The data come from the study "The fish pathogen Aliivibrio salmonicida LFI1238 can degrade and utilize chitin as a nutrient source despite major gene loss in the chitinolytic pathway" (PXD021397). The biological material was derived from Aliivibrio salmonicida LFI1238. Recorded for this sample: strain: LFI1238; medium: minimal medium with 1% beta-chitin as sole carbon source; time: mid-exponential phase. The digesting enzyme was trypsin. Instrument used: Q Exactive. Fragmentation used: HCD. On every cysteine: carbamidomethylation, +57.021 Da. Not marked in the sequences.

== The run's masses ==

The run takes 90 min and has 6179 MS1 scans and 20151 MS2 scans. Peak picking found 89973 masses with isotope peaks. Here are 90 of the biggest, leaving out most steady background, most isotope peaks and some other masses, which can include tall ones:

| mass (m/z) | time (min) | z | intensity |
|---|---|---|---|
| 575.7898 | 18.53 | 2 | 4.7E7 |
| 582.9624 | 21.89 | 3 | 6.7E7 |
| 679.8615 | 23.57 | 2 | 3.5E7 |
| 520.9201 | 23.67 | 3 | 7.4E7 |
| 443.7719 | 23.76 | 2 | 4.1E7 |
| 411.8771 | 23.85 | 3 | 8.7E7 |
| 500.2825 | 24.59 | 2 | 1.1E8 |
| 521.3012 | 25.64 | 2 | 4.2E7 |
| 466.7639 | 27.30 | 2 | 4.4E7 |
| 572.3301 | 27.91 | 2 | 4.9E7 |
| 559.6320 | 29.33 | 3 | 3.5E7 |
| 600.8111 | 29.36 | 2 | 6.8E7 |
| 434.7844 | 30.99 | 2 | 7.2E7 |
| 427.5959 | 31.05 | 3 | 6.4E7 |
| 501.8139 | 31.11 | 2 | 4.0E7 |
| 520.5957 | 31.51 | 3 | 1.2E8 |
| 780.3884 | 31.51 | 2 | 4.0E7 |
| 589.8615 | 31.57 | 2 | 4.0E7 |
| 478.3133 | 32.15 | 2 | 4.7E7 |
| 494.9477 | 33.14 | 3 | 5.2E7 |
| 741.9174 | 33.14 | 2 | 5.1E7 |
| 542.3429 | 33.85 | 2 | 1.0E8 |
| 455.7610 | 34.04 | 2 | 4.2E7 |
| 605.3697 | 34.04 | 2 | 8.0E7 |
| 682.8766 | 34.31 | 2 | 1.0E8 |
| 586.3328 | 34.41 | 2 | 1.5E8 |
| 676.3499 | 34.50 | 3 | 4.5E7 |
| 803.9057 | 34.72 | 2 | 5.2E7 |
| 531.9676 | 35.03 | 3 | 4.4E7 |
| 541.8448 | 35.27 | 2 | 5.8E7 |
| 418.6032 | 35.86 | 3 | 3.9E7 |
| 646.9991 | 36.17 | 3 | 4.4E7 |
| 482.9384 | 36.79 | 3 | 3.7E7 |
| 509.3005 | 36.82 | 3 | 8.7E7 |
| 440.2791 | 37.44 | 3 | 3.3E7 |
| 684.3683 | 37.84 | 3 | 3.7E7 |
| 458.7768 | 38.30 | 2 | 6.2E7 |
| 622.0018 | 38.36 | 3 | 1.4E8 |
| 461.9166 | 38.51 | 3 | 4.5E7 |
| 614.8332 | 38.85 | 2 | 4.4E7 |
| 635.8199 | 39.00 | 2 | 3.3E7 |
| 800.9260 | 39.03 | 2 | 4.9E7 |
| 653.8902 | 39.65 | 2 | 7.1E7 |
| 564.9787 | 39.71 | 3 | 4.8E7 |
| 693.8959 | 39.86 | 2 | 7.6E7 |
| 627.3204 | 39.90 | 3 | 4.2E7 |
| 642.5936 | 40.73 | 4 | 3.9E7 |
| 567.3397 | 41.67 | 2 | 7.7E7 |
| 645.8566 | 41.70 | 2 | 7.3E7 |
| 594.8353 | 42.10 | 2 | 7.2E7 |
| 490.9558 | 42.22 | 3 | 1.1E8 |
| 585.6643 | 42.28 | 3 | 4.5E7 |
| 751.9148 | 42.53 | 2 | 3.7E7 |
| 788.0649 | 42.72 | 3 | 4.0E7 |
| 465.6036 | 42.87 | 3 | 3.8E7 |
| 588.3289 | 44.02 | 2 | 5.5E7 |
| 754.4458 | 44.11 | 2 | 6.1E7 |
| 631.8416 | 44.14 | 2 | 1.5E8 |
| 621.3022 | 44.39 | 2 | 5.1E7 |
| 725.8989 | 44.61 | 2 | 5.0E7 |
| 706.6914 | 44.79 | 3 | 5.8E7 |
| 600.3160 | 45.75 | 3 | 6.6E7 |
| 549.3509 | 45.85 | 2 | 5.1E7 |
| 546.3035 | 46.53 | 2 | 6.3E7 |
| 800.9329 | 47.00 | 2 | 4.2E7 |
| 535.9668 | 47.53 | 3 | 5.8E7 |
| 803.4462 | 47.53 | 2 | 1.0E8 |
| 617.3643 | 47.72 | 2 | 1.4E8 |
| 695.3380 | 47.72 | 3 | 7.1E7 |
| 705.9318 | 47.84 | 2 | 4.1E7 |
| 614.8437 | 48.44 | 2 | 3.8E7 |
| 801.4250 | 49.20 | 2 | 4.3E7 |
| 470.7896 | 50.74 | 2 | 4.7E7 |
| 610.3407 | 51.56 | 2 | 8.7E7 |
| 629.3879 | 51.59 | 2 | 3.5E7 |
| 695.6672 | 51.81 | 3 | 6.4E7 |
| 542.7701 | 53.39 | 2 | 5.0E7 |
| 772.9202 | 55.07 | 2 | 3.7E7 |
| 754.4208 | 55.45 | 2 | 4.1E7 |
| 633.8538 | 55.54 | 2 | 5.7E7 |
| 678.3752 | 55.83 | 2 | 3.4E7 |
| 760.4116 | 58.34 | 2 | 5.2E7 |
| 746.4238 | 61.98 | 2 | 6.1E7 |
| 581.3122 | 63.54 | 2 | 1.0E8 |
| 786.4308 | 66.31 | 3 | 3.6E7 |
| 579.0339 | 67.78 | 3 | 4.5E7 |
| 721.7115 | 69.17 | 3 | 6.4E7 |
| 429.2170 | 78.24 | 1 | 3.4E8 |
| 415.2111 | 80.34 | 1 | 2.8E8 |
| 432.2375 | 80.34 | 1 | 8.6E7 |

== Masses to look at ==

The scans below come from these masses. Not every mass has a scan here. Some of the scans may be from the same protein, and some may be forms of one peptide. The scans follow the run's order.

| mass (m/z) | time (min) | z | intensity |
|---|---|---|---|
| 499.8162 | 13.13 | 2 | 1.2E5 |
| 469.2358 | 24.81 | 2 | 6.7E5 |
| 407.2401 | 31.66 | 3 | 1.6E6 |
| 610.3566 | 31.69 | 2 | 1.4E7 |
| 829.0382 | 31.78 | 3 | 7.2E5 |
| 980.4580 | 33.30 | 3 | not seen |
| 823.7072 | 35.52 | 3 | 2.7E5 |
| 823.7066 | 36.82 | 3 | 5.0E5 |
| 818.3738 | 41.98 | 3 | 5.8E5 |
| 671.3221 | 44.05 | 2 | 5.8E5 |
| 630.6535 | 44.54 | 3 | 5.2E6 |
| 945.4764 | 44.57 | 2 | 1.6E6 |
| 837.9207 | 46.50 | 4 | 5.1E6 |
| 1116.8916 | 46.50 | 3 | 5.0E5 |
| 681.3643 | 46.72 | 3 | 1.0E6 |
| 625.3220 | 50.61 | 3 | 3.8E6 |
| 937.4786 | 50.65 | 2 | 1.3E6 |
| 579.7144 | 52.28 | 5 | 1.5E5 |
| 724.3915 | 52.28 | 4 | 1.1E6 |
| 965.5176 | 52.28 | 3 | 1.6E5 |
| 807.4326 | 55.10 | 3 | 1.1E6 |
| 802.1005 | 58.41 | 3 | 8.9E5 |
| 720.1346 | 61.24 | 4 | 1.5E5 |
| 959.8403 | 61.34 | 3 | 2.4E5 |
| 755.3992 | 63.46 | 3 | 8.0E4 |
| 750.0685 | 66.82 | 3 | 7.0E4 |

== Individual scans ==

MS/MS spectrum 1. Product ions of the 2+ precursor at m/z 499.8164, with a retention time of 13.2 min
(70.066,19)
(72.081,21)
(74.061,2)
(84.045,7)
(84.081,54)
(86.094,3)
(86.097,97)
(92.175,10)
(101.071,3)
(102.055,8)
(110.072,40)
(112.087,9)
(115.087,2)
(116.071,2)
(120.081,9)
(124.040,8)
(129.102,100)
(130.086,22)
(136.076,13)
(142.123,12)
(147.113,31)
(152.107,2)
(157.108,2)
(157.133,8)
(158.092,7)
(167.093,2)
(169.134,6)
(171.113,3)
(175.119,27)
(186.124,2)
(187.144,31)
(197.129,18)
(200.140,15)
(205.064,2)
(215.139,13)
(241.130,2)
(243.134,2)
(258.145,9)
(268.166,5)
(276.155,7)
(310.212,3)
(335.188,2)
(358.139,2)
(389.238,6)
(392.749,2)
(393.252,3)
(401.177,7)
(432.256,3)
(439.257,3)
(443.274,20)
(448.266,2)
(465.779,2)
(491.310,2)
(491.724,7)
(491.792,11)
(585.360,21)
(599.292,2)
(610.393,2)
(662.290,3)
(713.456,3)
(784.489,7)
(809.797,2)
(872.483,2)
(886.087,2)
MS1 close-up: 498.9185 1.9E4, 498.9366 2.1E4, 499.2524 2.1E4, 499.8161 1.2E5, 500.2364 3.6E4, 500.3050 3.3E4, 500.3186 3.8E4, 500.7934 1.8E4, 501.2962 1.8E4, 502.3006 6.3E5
Ions assigned: 129.102 y1-18; 86.097 L/I immonium; 84.081 K-17 immonium; 147.113 y1; 187.144 a2; 130.086 y1-17; 585.360 y5; 72.081 V immonium; 443.274 y8(2+); 70.066 P immonium; 197.129 b2-18; 200.140 internal AK; 215.139 b2; 258.145 y2-18; 102.055 E immonium; 784.489 y7; 84.045 E-18 immonium; 276.155 y2; 389.238 y3; 268.166 b3-18; 310.212 internal PVI; 713.456 y6; 439.257 internal PVIE; 243.134 internal IE; 74.061 T immonium; 610.393 b6; 392.749 y7(2+)
Candidate: ITAKPVIEK
Assignment confidence: very high
Protein: Flagellar protein FliL (fliL, B6EJD2)

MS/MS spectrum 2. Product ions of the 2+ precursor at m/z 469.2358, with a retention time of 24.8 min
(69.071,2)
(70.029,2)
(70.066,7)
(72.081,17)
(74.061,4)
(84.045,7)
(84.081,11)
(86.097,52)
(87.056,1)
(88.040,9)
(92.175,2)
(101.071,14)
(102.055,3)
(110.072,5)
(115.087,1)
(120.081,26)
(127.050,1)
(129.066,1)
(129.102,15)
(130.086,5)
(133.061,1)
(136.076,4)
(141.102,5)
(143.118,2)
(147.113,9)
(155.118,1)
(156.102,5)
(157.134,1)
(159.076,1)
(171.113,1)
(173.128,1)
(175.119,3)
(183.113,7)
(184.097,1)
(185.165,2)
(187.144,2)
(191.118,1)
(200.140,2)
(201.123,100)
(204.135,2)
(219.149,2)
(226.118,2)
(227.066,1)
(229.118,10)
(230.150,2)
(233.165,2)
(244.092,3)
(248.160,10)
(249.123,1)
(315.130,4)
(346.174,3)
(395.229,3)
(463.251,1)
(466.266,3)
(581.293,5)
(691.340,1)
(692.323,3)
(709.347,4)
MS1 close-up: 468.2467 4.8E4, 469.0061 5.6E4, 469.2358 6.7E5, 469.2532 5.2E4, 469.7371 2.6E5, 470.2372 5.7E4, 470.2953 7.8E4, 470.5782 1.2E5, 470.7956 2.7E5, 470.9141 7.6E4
Ions assigned: 201.123 a2; 86.097 L/I immonium; 120.081 F immonium; 129.102 y1-18; 101.071 Q immonium; 84.081 K-17 immonium; 229.118 b2; 248.160 y2; 147.113 y1; 88.040 a1; 84.045 Q-17 immonium; 130.086 y1-17; 581.293 y5; 315.130 internal QDA; 74.061 T immonium; 709.347 y6; 692.323 y6-17; 466.266 y4; 346.174 y6-18(2+); 395.229 y3; 244.092 internal QD; 230.150 y2-18; 691.340 y6-18; 249.123 internal FT
Candidate: DIQDAFTK
Assignment confidence: very high
Protein: Flagellar protein FliL (fliL, B6EJD2)

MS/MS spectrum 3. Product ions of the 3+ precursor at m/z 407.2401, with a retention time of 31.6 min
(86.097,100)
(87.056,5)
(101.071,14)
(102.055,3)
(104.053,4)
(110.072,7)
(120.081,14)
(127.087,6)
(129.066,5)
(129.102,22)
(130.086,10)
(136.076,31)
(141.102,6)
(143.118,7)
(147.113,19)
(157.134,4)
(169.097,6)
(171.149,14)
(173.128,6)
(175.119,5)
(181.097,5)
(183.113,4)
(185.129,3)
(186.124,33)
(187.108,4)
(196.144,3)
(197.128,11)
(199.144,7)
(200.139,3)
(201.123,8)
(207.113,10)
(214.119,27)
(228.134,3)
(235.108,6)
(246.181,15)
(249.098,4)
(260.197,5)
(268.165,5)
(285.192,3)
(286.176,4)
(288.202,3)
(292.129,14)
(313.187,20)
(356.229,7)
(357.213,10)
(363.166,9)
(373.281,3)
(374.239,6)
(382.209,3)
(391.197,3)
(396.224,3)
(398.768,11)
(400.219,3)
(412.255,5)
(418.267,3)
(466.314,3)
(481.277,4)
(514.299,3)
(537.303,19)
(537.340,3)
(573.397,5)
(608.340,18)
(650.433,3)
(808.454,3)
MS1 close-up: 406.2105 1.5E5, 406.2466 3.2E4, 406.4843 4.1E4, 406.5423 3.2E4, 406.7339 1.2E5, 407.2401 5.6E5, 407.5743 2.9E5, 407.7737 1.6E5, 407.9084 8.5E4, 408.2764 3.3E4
Ions assigned: 86.097 L/I immonium; 186.124 a2; 136.076 Y immonium; 214.119 b2; 129.102 y1-18; 313.187 b3; 147.113 y1; 537.303 y4; 608.340 y5; 246.181 y2; 292.129 internal YQ; 171.149 internal VV-28; 101.071 Q immonium; 130.086 y1-17; 207.113 internal AY-28; 357.213 y3-17; 363.166 internal AYQ; 201.123 internal SL; 199.144 internal VV; 356.229 y3-18; 173.128 internal SL-28; 169.097 internal VS-18; 235.108 internal AY; 374.239 y3; 268.165 internal VVS-18; 87.056 a1; 412.255 b4; 157.134 internal LA-28; 481.277 b5-18; 286.176 internal VVS; 183.113 internal SL-18; 187.108 internal VS; 228.134 internal QV; 808.454 y7; 285.192 a3; 200.139 internal QV-28; 185.129 internal LA; 391.197 internal YQV
Candidate: NVVVSLAYQVK
Assignment confidence: very high
Protein: Peptidyl-prolyl cis-trans isomerase (slyD, B6EPN3)

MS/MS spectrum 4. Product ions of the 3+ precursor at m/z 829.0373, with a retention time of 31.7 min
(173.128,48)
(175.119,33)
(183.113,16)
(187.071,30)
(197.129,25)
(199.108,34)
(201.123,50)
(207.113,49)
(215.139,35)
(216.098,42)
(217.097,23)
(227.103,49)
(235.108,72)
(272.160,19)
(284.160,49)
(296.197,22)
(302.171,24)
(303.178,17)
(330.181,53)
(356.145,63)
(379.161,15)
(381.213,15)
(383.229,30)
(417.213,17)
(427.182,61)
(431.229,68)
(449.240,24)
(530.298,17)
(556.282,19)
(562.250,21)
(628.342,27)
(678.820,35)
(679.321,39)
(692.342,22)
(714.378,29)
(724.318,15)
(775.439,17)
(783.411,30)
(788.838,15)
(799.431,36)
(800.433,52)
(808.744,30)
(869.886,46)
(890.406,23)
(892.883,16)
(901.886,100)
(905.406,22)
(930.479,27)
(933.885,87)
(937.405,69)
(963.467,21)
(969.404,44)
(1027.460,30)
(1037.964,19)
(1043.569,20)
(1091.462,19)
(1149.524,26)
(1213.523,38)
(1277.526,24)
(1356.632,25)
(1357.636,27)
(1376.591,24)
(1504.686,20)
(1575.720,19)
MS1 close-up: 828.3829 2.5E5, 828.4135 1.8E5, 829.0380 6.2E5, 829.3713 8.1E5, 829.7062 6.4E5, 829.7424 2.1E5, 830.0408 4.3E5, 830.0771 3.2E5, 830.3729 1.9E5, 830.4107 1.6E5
Ions assigned: 901.886 y15-64(2+); 933.885 y15(2+); 235.108 b2; 937.405 y16-64(2+); 431.229 b4-18; 356.145 internal PEE; 427.182 internal APEE; 330.181 b3-18; 207.113 a2; 284.160 internal SIT-18; 969.404 y16(2+); 1213.523 y10-64; 175.119 y1; 1027.460 y8-64; 628.342 y5-64; 449.240 b4; 1277.526 y10; 302.171 internal SIT; 1376.591 y11-64; 217.097 b2-18; 890.406 y7-64; 692.342 y5; 1091.462 y8; 272.160 internal TVA; 303.178 y2; 530.298 b5-18
Candidate: FSITVAPEEAYGEHM(+15.99)DEM(+15.99)IQR
Assignment confidence: high
Protein: Peptidyl-prolyl cis-trans isomerase (slyD, B6EPN3)

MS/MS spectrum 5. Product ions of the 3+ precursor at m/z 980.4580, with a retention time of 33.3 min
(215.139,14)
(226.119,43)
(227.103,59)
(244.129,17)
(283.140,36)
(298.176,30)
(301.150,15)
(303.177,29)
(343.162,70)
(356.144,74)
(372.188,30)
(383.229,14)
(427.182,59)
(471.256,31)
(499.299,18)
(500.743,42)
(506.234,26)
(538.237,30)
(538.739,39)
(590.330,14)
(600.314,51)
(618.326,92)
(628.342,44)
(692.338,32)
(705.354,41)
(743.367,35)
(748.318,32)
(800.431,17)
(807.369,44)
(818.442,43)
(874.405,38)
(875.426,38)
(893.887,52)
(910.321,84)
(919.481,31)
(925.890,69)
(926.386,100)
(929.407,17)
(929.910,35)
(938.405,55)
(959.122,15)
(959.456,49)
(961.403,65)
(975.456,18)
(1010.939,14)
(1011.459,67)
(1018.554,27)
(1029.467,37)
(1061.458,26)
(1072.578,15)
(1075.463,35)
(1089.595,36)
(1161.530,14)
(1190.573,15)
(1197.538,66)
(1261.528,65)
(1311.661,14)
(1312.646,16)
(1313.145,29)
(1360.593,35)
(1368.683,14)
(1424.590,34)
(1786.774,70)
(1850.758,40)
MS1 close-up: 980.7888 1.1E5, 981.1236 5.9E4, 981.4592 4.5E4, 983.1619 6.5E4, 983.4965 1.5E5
Ions assigned: 926.386 y15(2+)+i; 618.326 b6; 356.144 internal PEE; 1786.774 y15-64; 343.162 b4; 925.890 y15(2+); 1011.459 y8-64; 961.403 y16(2+); 1261.528 y10; 227.103 internal PE; 427.182 internal APEE; 938.405 y7; 893.887 y15-64(2+); 600.314 b6-18; 807.369 y6; 628.342 y5-64; 818.442 b8; 705.354 b7; 1850.758 y15; 538.739 y8(2+)+i; 874.405 y7-64; 1029.467 y18-64(2+); 1089.595 b11; 1075.463 y8; 929.910 y16-64(2+)+i; 743.367 y6-64; 1360.593 y11-64; 1424.590 y11; 748.318 y12(2+); 692.338 y5; 919.481 b9; 471.256 b5; 372.188 internal AGDK; 538.237 y8(2+); 303.177 y2; 1018.554 b10; 1061.458 y18(2+); 506.234 y8-64(2+); 499.299 y4-64; 244.129 internal DK; 929.407 y16-64(2+); 800.431 b8-18; 301.150 b6-17(2+); 1072.578 b11-17; 959.122 p-64(3+); 215.139 internal IT; 590.330 a6; 1161.530 y20(2+); 1010.939 y17(2+)
Candidate: VAGDKFSITVAPEEAYGEHMDEM(+15.99)IQR
Assignment confidence: very high
Protein: Peptidyl-prolyl cis-trans isomerase (slyD, B6EPN3)

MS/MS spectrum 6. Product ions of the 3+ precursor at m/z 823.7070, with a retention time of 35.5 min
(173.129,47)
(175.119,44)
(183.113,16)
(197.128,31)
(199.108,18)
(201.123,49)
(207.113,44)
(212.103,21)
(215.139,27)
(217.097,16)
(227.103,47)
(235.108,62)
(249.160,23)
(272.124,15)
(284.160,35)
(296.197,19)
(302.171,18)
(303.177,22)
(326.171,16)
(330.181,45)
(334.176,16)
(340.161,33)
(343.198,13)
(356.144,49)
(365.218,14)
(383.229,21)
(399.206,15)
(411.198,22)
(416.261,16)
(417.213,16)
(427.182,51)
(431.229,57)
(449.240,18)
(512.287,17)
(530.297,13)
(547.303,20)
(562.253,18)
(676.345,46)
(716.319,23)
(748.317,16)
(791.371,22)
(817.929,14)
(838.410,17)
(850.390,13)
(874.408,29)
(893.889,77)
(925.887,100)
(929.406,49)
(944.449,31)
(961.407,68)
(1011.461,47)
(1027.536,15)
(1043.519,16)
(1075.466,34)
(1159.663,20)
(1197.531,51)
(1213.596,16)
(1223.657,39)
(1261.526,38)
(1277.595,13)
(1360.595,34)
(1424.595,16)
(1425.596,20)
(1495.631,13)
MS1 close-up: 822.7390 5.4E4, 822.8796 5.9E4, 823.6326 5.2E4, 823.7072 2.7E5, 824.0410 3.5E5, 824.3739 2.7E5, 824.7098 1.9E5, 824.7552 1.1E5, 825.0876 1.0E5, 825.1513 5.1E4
Against scan 4, the neutral mass is about 15.99 Da lighter. Shared peaks include scan 4's b2, b4, y1 and y2. Shifted by that mass, divided by the ion's charge: scan 4's y5 to 676.345, y8 to 1075.466, y10 to 1261.526, y15(2+) to 925.887, y16(2+) to 961.407.
Ions assigned: 925.887 y15(2+); 893.889 y15-64(2+); 961.407 y16(2+); 235.108 b2; 431.229 b4-18; 427.182 internal APEE; 1197.531 y10-64; 929.406 y16-64(2+); 356.144 internal PEE; 1011.461 y8-64; 676.345 y5; 330.181 b3-18; 207.113 a2; 175.119 y1; 1261.526 y10; 284.160 internal SIT-18; 1360.595 y11-64; 1075.466 y8; 874.408 y7-64; 716.319 y12-64(2+); 791.371 y6; 303.177 y2; 1425.596 y11+i; 547.303 y4; 302.171 internal SIT; 449.240 b4; 1424.595 y11; 217.097 b2-18; 748.317 y12(2+); 416.261 y3; 530.297 b5-18; 1495.631 y12
Candidate: FSITVAPEEAYGEHM(+15.99)DEMIQR
Assignment confidence: very high
Protein: Peptidyl-prolyl cis-trans isomerase (slyD, B6EPN3)

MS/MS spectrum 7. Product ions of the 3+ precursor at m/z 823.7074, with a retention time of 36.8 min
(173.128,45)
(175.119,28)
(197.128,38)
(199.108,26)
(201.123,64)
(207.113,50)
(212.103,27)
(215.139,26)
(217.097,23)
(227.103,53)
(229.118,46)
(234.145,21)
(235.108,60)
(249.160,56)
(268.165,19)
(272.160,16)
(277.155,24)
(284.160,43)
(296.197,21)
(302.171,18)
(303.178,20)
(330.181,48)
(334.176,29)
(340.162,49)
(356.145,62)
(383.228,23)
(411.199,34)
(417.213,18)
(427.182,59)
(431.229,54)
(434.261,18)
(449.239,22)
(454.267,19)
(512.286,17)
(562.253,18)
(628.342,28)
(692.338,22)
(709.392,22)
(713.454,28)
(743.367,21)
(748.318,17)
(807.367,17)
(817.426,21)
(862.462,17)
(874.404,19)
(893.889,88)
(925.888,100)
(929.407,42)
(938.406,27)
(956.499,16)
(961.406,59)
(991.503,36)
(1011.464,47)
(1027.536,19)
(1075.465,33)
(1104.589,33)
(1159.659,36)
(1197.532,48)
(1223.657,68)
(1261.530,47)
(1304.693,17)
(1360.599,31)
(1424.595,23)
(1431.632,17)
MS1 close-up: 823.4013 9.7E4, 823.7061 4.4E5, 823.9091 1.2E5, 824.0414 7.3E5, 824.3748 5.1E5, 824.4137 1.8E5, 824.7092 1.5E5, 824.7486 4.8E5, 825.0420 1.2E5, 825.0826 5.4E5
Same precursor as scan 6. A modification may sit on another residue here, which would move the fragments between the two sites. The peaks in common include scan 6's y1, y2, y8, y10, y11, y12(2+), y15(2+) and y16(2+).
Ions assigned: 925.888 y15(2+); 893.889 y15-64(2+); 356.145 internal PEE; 235.108 b2; 427.182 internal APEE; 961.406 y16(2+); 431.229 b4-18; 207.113 a2; 1197.532 y10-64; 330.181 b3-18; 1011.464 y8-64; 1261.530 y10; 284.160 internal SIT-18; 929.407 y16-64(2+); 1075.465 y8; 1360.599 y11-64; 628.342 y5-64; 175.119 y1; 938.406 y7; 217.097 b2-18; 1424.595 y11; 692.338 y5; 449.239 b4; 743.367 y6-64; 303.178 y2; 874.404 y7-64; 268.165 internal VAP; 302.171 internal SIT; 748.318 y12(2+); 807.367 y6; 1431.632 y12-64; 272.160 internal TVA
Candidate: FSITVAPEEAYGEHMDEM(+15.99)IQR
Assignment confidence: very high
Protein: Peptidyl-prolyl cis-trans isomerase (slyD, B6EPN3)
Likely also present: SSFGYIENSVQSISK [z=2] - 234.145 y2; 434.261 y4; 862.462 y8; 991.503 y9; 1104.589 y10

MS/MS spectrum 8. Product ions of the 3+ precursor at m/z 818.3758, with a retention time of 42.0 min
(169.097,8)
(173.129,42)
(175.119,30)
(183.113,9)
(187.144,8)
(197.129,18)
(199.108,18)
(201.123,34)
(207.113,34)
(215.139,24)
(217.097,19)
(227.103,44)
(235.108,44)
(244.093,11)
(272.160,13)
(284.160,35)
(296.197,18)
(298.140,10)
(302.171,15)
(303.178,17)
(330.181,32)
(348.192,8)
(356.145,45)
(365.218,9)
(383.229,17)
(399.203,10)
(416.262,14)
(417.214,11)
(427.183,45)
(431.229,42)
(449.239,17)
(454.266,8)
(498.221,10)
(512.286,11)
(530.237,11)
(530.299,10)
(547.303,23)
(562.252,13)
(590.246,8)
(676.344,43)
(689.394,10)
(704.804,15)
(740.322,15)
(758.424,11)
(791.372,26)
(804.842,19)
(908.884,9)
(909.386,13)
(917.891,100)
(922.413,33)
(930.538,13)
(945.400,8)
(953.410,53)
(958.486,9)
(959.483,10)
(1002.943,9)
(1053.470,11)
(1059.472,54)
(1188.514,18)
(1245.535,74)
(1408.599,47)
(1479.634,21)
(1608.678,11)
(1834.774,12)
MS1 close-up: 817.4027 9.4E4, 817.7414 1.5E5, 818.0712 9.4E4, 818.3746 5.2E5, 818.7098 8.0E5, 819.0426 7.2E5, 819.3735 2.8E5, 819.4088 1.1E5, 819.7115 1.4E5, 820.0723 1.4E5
Relative to scan 6, the neutral mass is about 15.99 Da lighter. Recurring here: scan 6's b2, b4, y1, y2, y3, y4, y5 and y6. Moved by the same mass, divided by the ion's charge: that scan's y8 to 1059.472, y10 to 1245.535, y11 to 1408.599, y12 to 1479.634, y12(2+) to 740.322.
Ions assigned: 917.891 y15(2+); 1245.535 y10; 1059.472 y8; 953.410 y16(2+); 1408.599 y11; 356.145 internal PEE; 427.183 internal APEE; 227.103 internal PE; 235.108 b2; 676.344 y5; 431.229 b4-18; 173.129 internal SI-28; 284.160 internal SIT-18; 201.123 internal SI; 207.113 a2; 922.413 y7; 330.181 b3-18; 175.119 y1; 791.372 y6; 215.139 internal IT; 547.303 y4; 1479.634 y12; 217.097 b2-18; 804.842 y13(2+); 199.108 internal PE-28; 197.129 internal IT-18; 1188.514 y9; 303.178 y2; 449.239 b4; 704.804 y11(2+); 302.171 internal SIT; 740.322 y12(2+); 416.262 y3; 272.160 internal TVA; 909.386 y15-17(2+); 1834.774 y15; 1053.470 y18(2+); 1608.678 y13; 530.237 y8(2+); 298.140 internal APE; 530.299 b5-18; 183.113 internal SI-18; 1002.943 y17(2+); 908.884 y15-18(2+); 169.097 internal AP; 590.246 internal PEEAY; 348.192 b3; 187.144 internal IT-28
Candidate: FSITVAPEEAYGEHMDEMIQR
Assignment confidence: very high
Protein: Peptidyl-prolyl cis-trans isomerase (slyD, B6EPN3)

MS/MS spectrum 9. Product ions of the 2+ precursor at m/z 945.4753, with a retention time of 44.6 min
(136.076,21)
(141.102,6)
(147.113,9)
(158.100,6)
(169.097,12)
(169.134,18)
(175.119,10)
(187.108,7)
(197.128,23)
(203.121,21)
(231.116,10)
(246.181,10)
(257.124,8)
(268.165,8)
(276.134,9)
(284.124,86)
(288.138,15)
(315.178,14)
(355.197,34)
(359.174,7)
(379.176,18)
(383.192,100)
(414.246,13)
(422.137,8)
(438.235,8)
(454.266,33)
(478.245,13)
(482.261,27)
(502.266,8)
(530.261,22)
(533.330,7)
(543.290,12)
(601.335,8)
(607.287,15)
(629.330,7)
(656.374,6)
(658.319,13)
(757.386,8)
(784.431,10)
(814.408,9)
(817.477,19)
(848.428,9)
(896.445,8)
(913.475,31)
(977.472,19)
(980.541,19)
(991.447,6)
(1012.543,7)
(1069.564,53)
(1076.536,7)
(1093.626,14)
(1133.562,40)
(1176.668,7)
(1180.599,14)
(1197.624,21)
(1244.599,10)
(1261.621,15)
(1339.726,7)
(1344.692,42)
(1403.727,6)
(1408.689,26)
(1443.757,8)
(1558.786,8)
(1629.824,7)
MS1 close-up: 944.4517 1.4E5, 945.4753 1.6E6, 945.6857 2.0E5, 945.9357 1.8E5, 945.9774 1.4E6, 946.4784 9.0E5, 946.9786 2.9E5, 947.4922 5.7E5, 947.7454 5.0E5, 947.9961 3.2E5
Ions assigned: 383.192 b4; 284.124 internal PAD; 1069.564 y10-64; 1344.692 y12-64; 1133.562 y10; 355.197 a4; 454.266 a5; 913.475 b9; 482.261 b5; 1408.689 y12; 197.128 b2; 530.261 y9-17(2+); 1197.624 y11-64; 977.472 y8; 169.134 a2; 379.176 y3; 1261.621 y11; 607.287 y5; 315.178 y3-64; 658.319 internal PADVFQ; 478.245 y4; 414.246 y4-64; 543.290 y5-64; 169.097 internal PA; 784.431 y7-64; 1244.599 y11-17; 175.119 y1; 848.428 y7; 814.408 b8; 276.134 internal FQ; 1443.757 y13-64; 757.386 b7; 896.445 b9-17; 601.335 a6; 268.165 b3; 1558.786 y14-64; 1012.543 y9-64; 1076.536 y9; 1629.824 y15-64; 629.330 b6; 656.374 y6-64; 141.102 internal PA-28
Candidate: VPADVFQGVEQIEVGM(+15.99)R
Assignment confidence: very high
Protein: Peptidyl-prolyl cis-trans isomerase (slyD, B6EPN3)

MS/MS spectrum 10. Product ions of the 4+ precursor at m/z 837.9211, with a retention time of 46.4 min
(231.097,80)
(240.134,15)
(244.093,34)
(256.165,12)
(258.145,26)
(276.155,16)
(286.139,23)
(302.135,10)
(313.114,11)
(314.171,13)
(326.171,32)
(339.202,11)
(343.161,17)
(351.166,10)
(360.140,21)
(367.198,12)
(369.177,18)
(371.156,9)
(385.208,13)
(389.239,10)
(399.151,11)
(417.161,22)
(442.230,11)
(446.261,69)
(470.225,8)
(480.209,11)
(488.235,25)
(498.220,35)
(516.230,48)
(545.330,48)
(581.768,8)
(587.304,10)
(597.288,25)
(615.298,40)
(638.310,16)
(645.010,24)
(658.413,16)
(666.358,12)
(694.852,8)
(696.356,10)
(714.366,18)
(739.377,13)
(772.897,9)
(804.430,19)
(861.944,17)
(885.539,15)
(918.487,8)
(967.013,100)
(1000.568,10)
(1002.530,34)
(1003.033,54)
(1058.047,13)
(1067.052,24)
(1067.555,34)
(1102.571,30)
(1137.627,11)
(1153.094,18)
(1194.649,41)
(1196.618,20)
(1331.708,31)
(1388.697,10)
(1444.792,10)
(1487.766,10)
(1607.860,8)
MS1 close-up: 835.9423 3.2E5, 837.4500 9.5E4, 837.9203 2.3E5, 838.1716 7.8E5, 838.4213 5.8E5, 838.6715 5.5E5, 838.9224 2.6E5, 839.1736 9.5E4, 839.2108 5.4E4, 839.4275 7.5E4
Ions assigned: 967.013 y17(2+); 231.097 b2; 446.261 y4; 1003.033 y18(2+)+i; 516.230 b5; 545.330 y5; 1194.649 y11; 615.298 b6; 498.220 b5-18; 1002.530 y18(2+); 1067.555 y19(2+)+i; 244.093 internal DQ; 326.171 internal PLD; 1331.708 y12; 1102.571 y20(2+); 258.145 y2-18; 488.235 a5; 597.288 b6-18; 645.010 y17(3+); 1067.052 y19(2+); 286.139 internal EGV; 417.161 b4; 360.140 b3; 1196.618 y22(2+); 804.430 y14(2+); 369.177 internal AEAP; 714.366 b7; 1153.094 y21(2+); 343.161 internal VDQ; 861.944 y15(2+); 276.155 y2; 658.413 y6; 885.539 y8; 1058.047 y19-18(2+); 385.208 internal EGVV; 314.171 internal VVD; 739.377 internal PLDYLH; 256.165 internal GVV; 666.358 y12(2+); 399.151 b4-18; 1137.627 y10; 442.230 internal VVDQ; 1000.568 y9; 696.356 b7-18; 1444.792 y13; 389.239 y3; 587.304 a6; 302.135 internal TAE; 1607.860 y14; 918.487 y16(2+)
Candidate: TEEGVVVDQSTAEAPLDYLHGHDNLIVGLEK
Assignment confidence: very high
Protein: Peptidyl-prolyl cis-trans isomerase (slyD, B6EPN3)

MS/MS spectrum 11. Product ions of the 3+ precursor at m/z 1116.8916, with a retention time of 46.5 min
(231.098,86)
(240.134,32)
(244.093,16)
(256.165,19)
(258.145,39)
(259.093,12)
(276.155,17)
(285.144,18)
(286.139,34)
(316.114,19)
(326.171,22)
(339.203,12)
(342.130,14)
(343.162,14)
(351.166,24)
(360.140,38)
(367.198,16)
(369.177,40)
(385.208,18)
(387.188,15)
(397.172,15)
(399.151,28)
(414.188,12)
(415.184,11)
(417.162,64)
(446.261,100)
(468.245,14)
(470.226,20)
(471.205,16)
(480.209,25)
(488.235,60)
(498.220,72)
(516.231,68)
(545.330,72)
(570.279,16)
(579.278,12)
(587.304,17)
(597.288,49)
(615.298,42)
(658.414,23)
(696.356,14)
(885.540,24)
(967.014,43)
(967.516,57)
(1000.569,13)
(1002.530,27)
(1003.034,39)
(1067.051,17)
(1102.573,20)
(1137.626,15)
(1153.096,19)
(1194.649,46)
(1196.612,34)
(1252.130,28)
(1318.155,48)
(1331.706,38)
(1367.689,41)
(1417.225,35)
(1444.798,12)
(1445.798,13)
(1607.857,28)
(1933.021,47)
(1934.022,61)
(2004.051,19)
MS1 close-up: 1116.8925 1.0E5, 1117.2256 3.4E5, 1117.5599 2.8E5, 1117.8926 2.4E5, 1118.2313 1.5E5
The same neutral mass as scan 10, in a different charge state and at about the same time. The peaks in common include scan 10's y13, y14, y17(2+), y18(2+), y19(2+), y20(2+), y21(2+) and y22(2+).
Ions assigned: 446.261 y4; 231.098 b2; 545.330 y5; 498.220 b5-18; 516.231 b5; 417.162 b4; 1934.022 y17+i; 488.235 a5; 967.516 y17(2+)+i; 597.288 b6-18; 1318.155 y24(2+); 1933.021 y17; 1194.649 y11; 967.014 y17(2+); 615.298 b6; 1367.689 y25(2+); 369.177 internal AEAP; 258.145 y2-18; 1003.034 y18(2+)+i; 1331.706 y12; 360.140 b3; 1417.225 y26(2+); 286.139 internal EGV; 1196.612 y22(2+); 1252.130 y23-17(2+); 399.151 b4-18; 1607.857 y14; 1002.530 y18(2+); 885.540 y8; 658.414 y6; 326.171 internal PLD; 1102.573 y20(2+); 1153.096 y21(2+); 316.114 internal EEG; 2004.051 y18; 256.165 internal GVV; 385.208 internal EGVV; 1067.051 y19(2+); 276.155 y2; 587.304 a6; 244.093 internal DQ; 1137.626 y10; 342.130 b3-18; 696.356 b7-18; 343.162 internal VDQ; 1445.798 y13+i; 1000.569 y9; 1444.798 y13; 259.093 internal EE; 415.184 internal EEGV
Candidate: TEEGVVVDQSTAEAPLDYLHGHDNLIVGLEK
Assignment confidence: very high
Protein: Peptidyl-prolyl cis-trans isomerase (slyD, B6EPN3)

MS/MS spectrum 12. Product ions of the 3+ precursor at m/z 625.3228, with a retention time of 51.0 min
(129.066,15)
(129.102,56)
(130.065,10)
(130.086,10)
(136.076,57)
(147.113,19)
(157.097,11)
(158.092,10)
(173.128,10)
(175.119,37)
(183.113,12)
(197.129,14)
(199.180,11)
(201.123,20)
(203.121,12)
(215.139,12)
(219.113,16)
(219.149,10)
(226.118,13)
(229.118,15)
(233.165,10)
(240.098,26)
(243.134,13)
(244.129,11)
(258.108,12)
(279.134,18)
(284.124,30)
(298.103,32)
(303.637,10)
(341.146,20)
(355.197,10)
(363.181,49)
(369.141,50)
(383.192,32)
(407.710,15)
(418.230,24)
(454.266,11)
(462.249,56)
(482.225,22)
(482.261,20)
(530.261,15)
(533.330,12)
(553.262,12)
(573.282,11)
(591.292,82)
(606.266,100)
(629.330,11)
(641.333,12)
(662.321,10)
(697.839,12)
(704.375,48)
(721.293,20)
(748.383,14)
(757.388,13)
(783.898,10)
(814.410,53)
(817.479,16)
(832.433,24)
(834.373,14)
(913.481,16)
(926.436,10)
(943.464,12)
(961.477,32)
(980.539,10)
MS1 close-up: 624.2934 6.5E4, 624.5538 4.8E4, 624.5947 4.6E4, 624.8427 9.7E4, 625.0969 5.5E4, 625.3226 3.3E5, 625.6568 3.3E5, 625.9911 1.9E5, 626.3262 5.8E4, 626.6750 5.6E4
Compared with scan 9, the neutral mass is about 15.99 Da lighter. The peaks in common include scan 9's b2, b4, b5, b6, b7, b8, b9 and y1. Shifted by that mass: that scan's y3 to 363.181, y4 to 462.249, y5 to 591.292, y7 to 832.433, y8 to 961.477.
Ions assigned: 591.292 y5; 462.249 y4; 814.410 b8; 363.181 y3; 704.375 y6; 175.119 y1; 383.192 b4; 961.477 y8; 284.124 internal PAD; 832.433 y7; 482.261 b5; 913.481 b9; 530.261 internal PADVF; 197.129 b2; 757.388 b7; 943.464 y8-18; 454.266 a5; 629.330 b6; 573.282 y5-18; 158.092 y1-17; 355.197 a4
Candidate: VPADVFQGVEQIEVGMR
Assignment confidence: very high
Protein: Peptidyl-prolyl cis-trans isomerase (slyD, B6EPN3)

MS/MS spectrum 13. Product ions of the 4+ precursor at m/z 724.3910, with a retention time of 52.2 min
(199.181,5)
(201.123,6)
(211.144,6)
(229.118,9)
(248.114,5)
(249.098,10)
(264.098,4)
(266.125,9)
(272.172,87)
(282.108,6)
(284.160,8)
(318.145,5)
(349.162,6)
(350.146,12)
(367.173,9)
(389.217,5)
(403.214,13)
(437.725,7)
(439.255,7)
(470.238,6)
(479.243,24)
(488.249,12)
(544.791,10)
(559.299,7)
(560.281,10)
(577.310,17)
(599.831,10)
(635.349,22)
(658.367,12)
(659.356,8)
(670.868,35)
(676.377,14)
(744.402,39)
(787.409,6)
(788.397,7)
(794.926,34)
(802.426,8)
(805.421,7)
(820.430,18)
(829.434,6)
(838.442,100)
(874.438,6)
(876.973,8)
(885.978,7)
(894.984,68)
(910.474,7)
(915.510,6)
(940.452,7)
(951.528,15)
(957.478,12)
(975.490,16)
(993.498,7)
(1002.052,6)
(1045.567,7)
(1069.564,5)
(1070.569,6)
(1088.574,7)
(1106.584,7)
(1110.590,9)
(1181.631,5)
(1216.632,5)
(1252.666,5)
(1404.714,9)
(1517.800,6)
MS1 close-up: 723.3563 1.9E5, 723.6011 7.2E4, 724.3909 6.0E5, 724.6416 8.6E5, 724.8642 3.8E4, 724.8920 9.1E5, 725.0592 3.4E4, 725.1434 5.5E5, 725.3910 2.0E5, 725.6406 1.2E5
Ions assigned: 838.442 y15(2+); 272.172 y2; 894.984 y16(2+); 744.402 y13(2+); 670.868 y12(2+); 794.926 y14(2+); 635.349 y11(2+); 577.310 b5; 975.490 b9-18; 951.528 y17(2+); 676.377 b6; 403.214 b7(2+); 350.146 b3-17; 658.367 b6-18; 488.249 b9-18(2+); 544.791 b10-18(2+); 599.831 y10(2+); 560.281 b5-17; 249.098 b2-17; 266.125 b2; 367.173 b3; 229.118 internal VE; 1110.590 y9-17; 659.356 b6-17; 437.725 b8-18(2+); 993.498 b9; 1088.574 b10-18; 805.421 b7; 1106.584 b10; 788.397 b7-17; 910.474 y7-17; 559.299 y15(3+); 439.255 internal PLVE; 885.978 y16-18(2+); 1045.567 y19(2+); 349.162 b3-18; 829.434 y15-18(2+); 787.409 b7-18; 201.123 internal LS; 1002.052 y18(2+); 874.438 b8-18; 211.144 internal PL; 1252.666 y11-17; 248.114 b2-18; 1181.631 y10-17
Candidate: QHTPLVESTLLSTFAAATVEQLREPR
Assignment confidence: very high
Protein: Flagellar protein FliL (fliL, B6EJD2)

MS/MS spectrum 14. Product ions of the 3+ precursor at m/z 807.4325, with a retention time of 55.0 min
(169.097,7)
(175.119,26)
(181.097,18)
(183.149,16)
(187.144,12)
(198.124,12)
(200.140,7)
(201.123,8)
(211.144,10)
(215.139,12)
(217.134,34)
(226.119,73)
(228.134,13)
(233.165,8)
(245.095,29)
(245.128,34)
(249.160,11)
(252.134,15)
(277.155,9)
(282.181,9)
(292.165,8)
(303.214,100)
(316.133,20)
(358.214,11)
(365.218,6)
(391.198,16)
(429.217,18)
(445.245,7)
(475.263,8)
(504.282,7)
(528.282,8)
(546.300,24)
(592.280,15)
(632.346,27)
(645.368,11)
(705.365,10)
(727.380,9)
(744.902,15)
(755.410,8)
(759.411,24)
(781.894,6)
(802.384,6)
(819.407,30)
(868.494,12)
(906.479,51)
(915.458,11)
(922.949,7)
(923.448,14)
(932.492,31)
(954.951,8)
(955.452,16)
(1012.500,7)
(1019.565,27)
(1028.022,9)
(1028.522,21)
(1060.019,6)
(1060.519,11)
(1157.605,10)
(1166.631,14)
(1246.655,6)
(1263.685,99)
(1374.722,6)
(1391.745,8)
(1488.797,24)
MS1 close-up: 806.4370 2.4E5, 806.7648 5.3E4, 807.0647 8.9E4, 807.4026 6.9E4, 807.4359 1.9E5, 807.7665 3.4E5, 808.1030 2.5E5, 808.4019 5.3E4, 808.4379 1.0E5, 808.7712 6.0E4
Ions assigned: 303.214 y2; 1263.685 y11; 226.119 internal PQ; 906.479 y8; 217.134 internal PF-28; 245.128 internal PF; 932.492 b8; 819.407 b7; 245.095 b2; 632.346 y11(2+); 1019.565 y9; 175.119 y1; 759.411 y7; 1488.797 y13; 546.300 y5; 316.133 b3; 429.217 b4; 181.097 b2-64; 183.149 internal LP-28; 391.198 internal YLN; 252.134 b3-64; 592.280 b5; 744.902 y13(2+); 1166.631 y10; 228.134 internal LN; 868.494 b8-64; 198.124 internal PQ-28; 249.160 internal LY-28; 915.458 b8-17; 358.214 internal PFI; 645.368 y6; 705.365 b6; 1157.605 b10; 211.144 internal LP; 277.155 internal LY; 282.181 internal PAL; 528.282 b5-64; 1391.745 y12; 755.410 b7-64; 475.263 y4; 200.140 internal LN-28; 445.245 internal PALY; 169.097 internal PA; 504.282 internal LYLN; 365.218 b4-64; 802.384 b7-17; 1246.655 y11-17; 1374.722 y12-17
Candidate: M(+15.99)PALYLNLPQPFIFNVAGDKR
Assignment confidence: very high
Protein: Flagellar protein FliL (fliL, B6EJD2)

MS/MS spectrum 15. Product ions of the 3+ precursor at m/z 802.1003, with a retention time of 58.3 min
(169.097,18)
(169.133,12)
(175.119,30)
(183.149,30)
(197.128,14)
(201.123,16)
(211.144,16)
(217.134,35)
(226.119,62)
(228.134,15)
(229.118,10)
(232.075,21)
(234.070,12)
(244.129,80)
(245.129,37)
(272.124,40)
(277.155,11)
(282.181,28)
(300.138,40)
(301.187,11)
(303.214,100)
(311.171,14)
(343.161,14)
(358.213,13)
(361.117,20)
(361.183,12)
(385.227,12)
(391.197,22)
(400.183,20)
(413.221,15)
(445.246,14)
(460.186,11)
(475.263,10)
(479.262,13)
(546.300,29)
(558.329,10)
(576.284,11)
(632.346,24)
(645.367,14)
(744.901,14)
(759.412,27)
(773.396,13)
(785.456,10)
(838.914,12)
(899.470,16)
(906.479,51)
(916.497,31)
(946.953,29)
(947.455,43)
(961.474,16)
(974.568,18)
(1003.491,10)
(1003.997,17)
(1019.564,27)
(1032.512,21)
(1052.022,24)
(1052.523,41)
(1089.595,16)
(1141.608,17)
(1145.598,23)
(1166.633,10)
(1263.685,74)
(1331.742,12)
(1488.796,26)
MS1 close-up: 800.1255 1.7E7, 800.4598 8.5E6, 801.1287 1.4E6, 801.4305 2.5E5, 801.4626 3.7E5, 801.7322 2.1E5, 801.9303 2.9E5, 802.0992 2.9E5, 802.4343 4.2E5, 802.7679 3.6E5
Against scan 14, this peptide measures about 16.00 Da lighter. Recurring here: scan 14's y7, y8, y9, y10, y11, y11(2+), y13 and y13(2+). Moved by the same mass: that scan's b3 to 300.138, b4 to 413.221, b5 to 576.284, b8 to 916.497, b10 to 1141.608.
Ions assigned: 303.214 y2; 1263.685 y11; 906.479 y8; 300.138 b3; 916.497 b8; 175.119 y1; 546.300 y5; 282.181 internal PAL; 759.412 y7; 1019.564 y9; 1488.796 y13; 632.346 y11(2+); 391.197 internal YLN; 1141.608 b10; 899.470 b8-17; 228.134 internal VAG; 413.221 b4; 445.246 internal PALY; 645.367 y6; 744.901 y13(2+); 343.161 internal VAGD; 358.213 internal PFI; 385.227 a4; 576.284 b5; 1166.633 y10; 558.329 internal PALYL; 475.263 y4
Candidate: MPALYLNLPQPFIFNVAGDKR
Assignment confidence: very high
Protein: Flagellar protein FliL (fliL, B6EJD2)

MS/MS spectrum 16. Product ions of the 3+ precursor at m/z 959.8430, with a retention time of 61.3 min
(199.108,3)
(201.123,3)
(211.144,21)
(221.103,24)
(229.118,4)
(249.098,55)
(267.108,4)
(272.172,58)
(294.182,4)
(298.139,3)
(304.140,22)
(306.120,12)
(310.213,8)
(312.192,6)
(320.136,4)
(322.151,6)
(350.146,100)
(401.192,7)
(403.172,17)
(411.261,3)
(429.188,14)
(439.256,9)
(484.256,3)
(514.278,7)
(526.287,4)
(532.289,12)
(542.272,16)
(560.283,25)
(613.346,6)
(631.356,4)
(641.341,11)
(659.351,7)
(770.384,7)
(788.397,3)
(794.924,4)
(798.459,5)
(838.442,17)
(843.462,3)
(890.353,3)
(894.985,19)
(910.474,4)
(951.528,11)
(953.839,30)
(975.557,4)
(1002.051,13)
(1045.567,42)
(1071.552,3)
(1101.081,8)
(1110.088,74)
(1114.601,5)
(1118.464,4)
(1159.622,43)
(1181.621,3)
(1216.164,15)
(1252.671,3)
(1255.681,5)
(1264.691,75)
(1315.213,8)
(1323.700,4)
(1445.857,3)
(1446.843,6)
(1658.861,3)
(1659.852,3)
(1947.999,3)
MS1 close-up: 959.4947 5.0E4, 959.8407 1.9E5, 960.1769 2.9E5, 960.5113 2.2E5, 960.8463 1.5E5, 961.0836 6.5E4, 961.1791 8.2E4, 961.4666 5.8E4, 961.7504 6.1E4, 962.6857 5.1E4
Relative to scan 13, this peptide measures about 17.03 Da lighter. The peaks in common include scan 13's y2, y14(2+), y15(2+), y16(2+), y17(2+), y18(2+) and y19(2+). Shifted by that mass: scan 13's b2 to 249.098, b3 to 350.146, b5 to 560.283, b6 to 659.351, b7 to 788.397.
Ions assigned: 350.146 b3; 1264.691 y23(2+); 1110.088 y20(2+); 272.172 y2; 249.098 b2; 1159.622 y21(2+); 1045.567 y19(2+); 953.839 p-18(3+); 560.283 b5; 221.103 a2; 211.144 internal PL; 894.985 y16(2+); 838.442 y15(2+); 542.272 b5-18; 1216.164 y22(2+); 429.188 b4-18; 1002.051 y18(2+); 532.289 a5; 951.528 y17(2+); 641.341 b6-18; 439.256 internal PLVE; 1315.213 y24(2+); 310.213 internal PLV; 1101.081 y20-18(2+); 659.351 b6; 770.384 b7-18; 312.192 internal TPL; 322.151 a3; 1255.681 y23-18(2+); 798.459 y6; 229.118 internal VE; 1323.700 y12-17; 631.356 a6; 794.924 y14(2+); 294.182 internal TPL-18; 526.287 internal PLVES; 910.474 y7-17; 1252.671 y11-17; 199.108 internal TP; 1659.852 y15-17+i; 788.397 b7; 411.261 internal TPLV; 843.462 y23(3+); 201.123 internal LS; 1071.552 b10-18; 1181.621 y10-17; 1658.861 y15-17
Candidate: (-17.03)-QHTPLVESTLLSTFAAATVEQLREPR
Assignment confidence: very high
Protein: Flagellar protein FliL (fliL, B6EJD2)

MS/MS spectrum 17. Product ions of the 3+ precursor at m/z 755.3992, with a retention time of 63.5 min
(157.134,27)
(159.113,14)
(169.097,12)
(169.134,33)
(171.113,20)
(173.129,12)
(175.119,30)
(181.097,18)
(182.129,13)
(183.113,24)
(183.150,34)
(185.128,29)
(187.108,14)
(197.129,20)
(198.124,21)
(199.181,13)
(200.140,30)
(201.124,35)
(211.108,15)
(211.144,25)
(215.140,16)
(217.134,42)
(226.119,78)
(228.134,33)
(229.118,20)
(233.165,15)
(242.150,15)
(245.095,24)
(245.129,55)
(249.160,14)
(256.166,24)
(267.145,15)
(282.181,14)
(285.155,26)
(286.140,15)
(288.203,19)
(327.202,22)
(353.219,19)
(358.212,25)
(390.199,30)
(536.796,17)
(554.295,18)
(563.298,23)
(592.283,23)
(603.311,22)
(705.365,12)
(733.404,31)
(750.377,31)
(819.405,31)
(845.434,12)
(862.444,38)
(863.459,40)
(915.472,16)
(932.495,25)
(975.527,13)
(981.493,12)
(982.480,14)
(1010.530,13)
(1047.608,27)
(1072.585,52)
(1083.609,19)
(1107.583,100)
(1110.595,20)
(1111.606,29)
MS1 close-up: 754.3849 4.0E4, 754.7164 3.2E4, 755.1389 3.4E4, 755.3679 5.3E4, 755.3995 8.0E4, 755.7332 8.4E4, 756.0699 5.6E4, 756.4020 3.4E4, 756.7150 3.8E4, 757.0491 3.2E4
Compared with scan 14, the neutral mass is about 156.10 Da lighter. Recurring here: scan 14's b2, b5, b6, b7 and b8. Shifted by that mass: scan 14's y5 to 390.199 (y4 here), y7 to 603.311 (y6 here), y8 to 750.377 (y7 here), y9 to 863.459 (y8 here), y10 to 1010.530 (y9 here).
Ions assigned: 1107.583 y10; 863.459 y8; 228.134 internal VAG; 819.405 b7; 750.377 y7; 390.199 y4; 285.155 internal NVA; 358.212 internal PFI; 932.495 b8; 245.095 b2; 592.283 b5; 603.311 y6; 181.097 b2-64; 554.295 y10(2+); 915.472 b8-17; 282.181 internal PAL; 1010.530 y9; 705.365 b6
Candidate: M(+15.99)PALYLNLPQPFIFNVAGDK
Assignment confidence: very high
Protein: Flagellar protein FliL (fliL, B6EJD2)

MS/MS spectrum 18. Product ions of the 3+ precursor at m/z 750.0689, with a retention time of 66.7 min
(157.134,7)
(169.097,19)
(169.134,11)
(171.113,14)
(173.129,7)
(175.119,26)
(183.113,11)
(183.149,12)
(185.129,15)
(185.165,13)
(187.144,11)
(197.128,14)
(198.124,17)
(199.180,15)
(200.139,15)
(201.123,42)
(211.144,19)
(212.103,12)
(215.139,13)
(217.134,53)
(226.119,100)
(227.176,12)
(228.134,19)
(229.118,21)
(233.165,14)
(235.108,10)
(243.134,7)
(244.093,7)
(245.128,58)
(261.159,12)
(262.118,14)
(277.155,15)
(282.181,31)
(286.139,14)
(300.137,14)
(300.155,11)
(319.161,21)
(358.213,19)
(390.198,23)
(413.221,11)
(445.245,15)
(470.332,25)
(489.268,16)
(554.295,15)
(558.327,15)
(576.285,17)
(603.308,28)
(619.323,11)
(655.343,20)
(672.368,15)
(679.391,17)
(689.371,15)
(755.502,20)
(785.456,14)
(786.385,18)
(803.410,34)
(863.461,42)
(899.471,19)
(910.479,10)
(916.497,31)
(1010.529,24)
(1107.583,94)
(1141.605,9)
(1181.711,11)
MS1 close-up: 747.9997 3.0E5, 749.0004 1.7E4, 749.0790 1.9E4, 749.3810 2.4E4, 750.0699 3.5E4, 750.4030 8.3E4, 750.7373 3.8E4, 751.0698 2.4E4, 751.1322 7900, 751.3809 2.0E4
Against scan 17, this peptide measures about 15.99 Da lighter. The peaks in common include that scan's y4, y6, y8, y9, y10 and y10(2+). Moved by the same mass: that scan's b5 to 576.285, b6 to 689.371, b7 to 803.410, b8 to 916.497.
Ions assigned: 1107.583 y10; 863.461 y8; 803.410 b7; 916.497 b8; 282.181 internal PAL; 603.308 y6; 1010.529 y9; 390.198 y4; 319.161 y3; 358.213 internal PFI; 228.134 internal VAG; 899.471 b8-17; 786.385 b7-17; 576.285 b5; 489.268 y5; 558.327 internal PALYL; 689.371 b6; 554.295 y10(2+); 445.245 internal PALY; 672.368 internal PALYLN; 300.137 b3; 413.221 b4; 619.323 internal PFIFN; 1141.605 b10; 244.093 internal AGD
Candidate: MPALYLNLPQPFIFNVAGDK
Assignment confidence: very high
Protein: Flagellar protein FliL (fliL, B6EJD2)

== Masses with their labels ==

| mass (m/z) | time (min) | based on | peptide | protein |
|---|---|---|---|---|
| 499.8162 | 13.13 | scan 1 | ITAKPVIEK | fliL |
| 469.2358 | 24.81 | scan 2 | DIQDAFTK | fliL |
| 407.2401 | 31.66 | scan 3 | NVVVSLAYQVK | slyD |
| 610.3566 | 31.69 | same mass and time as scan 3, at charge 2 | NVVVSLAYQVK | slyD |
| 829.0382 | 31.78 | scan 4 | FSITVAPEEAYGEHM(+15.99)DEM(+15.99)IQR | slyD |
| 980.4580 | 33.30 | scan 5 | VAGDKFSITVAPEEAYGEHMDEM(+15.99)IQR | slyD |
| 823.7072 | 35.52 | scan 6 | FSITVAPEEAYGEHM(+15.99)DEMIQR | slyD |
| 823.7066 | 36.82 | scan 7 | FSITVAPEEAYGEHMDEM(+15.99)IQR | slyD |
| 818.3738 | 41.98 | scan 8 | FSITVAPEEAYGEHMDEMIQR | slyD |
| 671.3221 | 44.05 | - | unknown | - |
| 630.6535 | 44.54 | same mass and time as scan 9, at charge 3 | VPADVFQGVEQIEVGM(+15.99)R | slyD |
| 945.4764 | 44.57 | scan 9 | VPADVFQGVEQIEVGM(+15.99)R | slyD |
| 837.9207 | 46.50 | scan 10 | TEEGVVVDQSTAEAPLDYLHGHDNLIVGLEK | slyD |
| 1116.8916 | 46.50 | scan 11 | TEEGVVVDQSTAEAPLDYLHGHDNLIVGLEK | slyD |
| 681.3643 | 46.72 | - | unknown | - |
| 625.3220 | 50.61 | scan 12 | VPADVFQGVEQIEVGMR | slyD |
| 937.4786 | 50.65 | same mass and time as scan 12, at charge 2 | VPADVFQGVEQIEVGMR | slyD |
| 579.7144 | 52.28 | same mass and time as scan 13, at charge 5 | QHTPLVESTLLSTFAAATVEQLREPR | fliL |
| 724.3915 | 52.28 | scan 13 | QHTPLVESTLLSTFAAATVEQLREPR | fliL |
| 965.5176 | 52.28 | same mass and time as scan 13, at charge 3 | QHTPLVESTLLSTFAAATVEQLREPR | fliL |
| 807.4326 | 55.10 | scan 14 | M(+15.99)PALYLNLPQPFIFNVAGDKR | fliL |
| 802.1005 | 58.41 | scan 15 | MPALYLNLPQPFIFNVAGDKR | fliL |
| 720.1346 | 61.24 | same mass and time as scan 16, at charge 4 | (-17.03)-QHTPLVESTLLSTFAAATVEQLREPR | fliL |
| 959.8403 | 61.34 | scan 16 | (-17.03)-QHTPLVESTLLSTFAAATVEQLREPR | fliL |
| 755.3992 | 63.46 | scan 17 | M(+15.99)PALYLNLPQPFIFNVAGDK | fliL |
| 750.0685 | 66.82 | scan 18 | MPALYLNLPQPFIFNVAGDK | fliL |

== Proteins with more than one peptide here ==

- Scans 1, 2, 13, 14, 15, 16, 17 and 18: 5 peptides of Flagellar protein FliL (fliL, B6EJD2). These scans cover residues 56-76, 99-124 and 136-152 of its 161 residues.
- Scans 3, 4, 5, 6, 7, 8, 9, 10, 11 and 12: 5 peptides of Peptidyl-prolyl cis-trans isomerase (slyD, B6EPN3). These scans cover residues 6-47 and 53-95 of its 196 residues.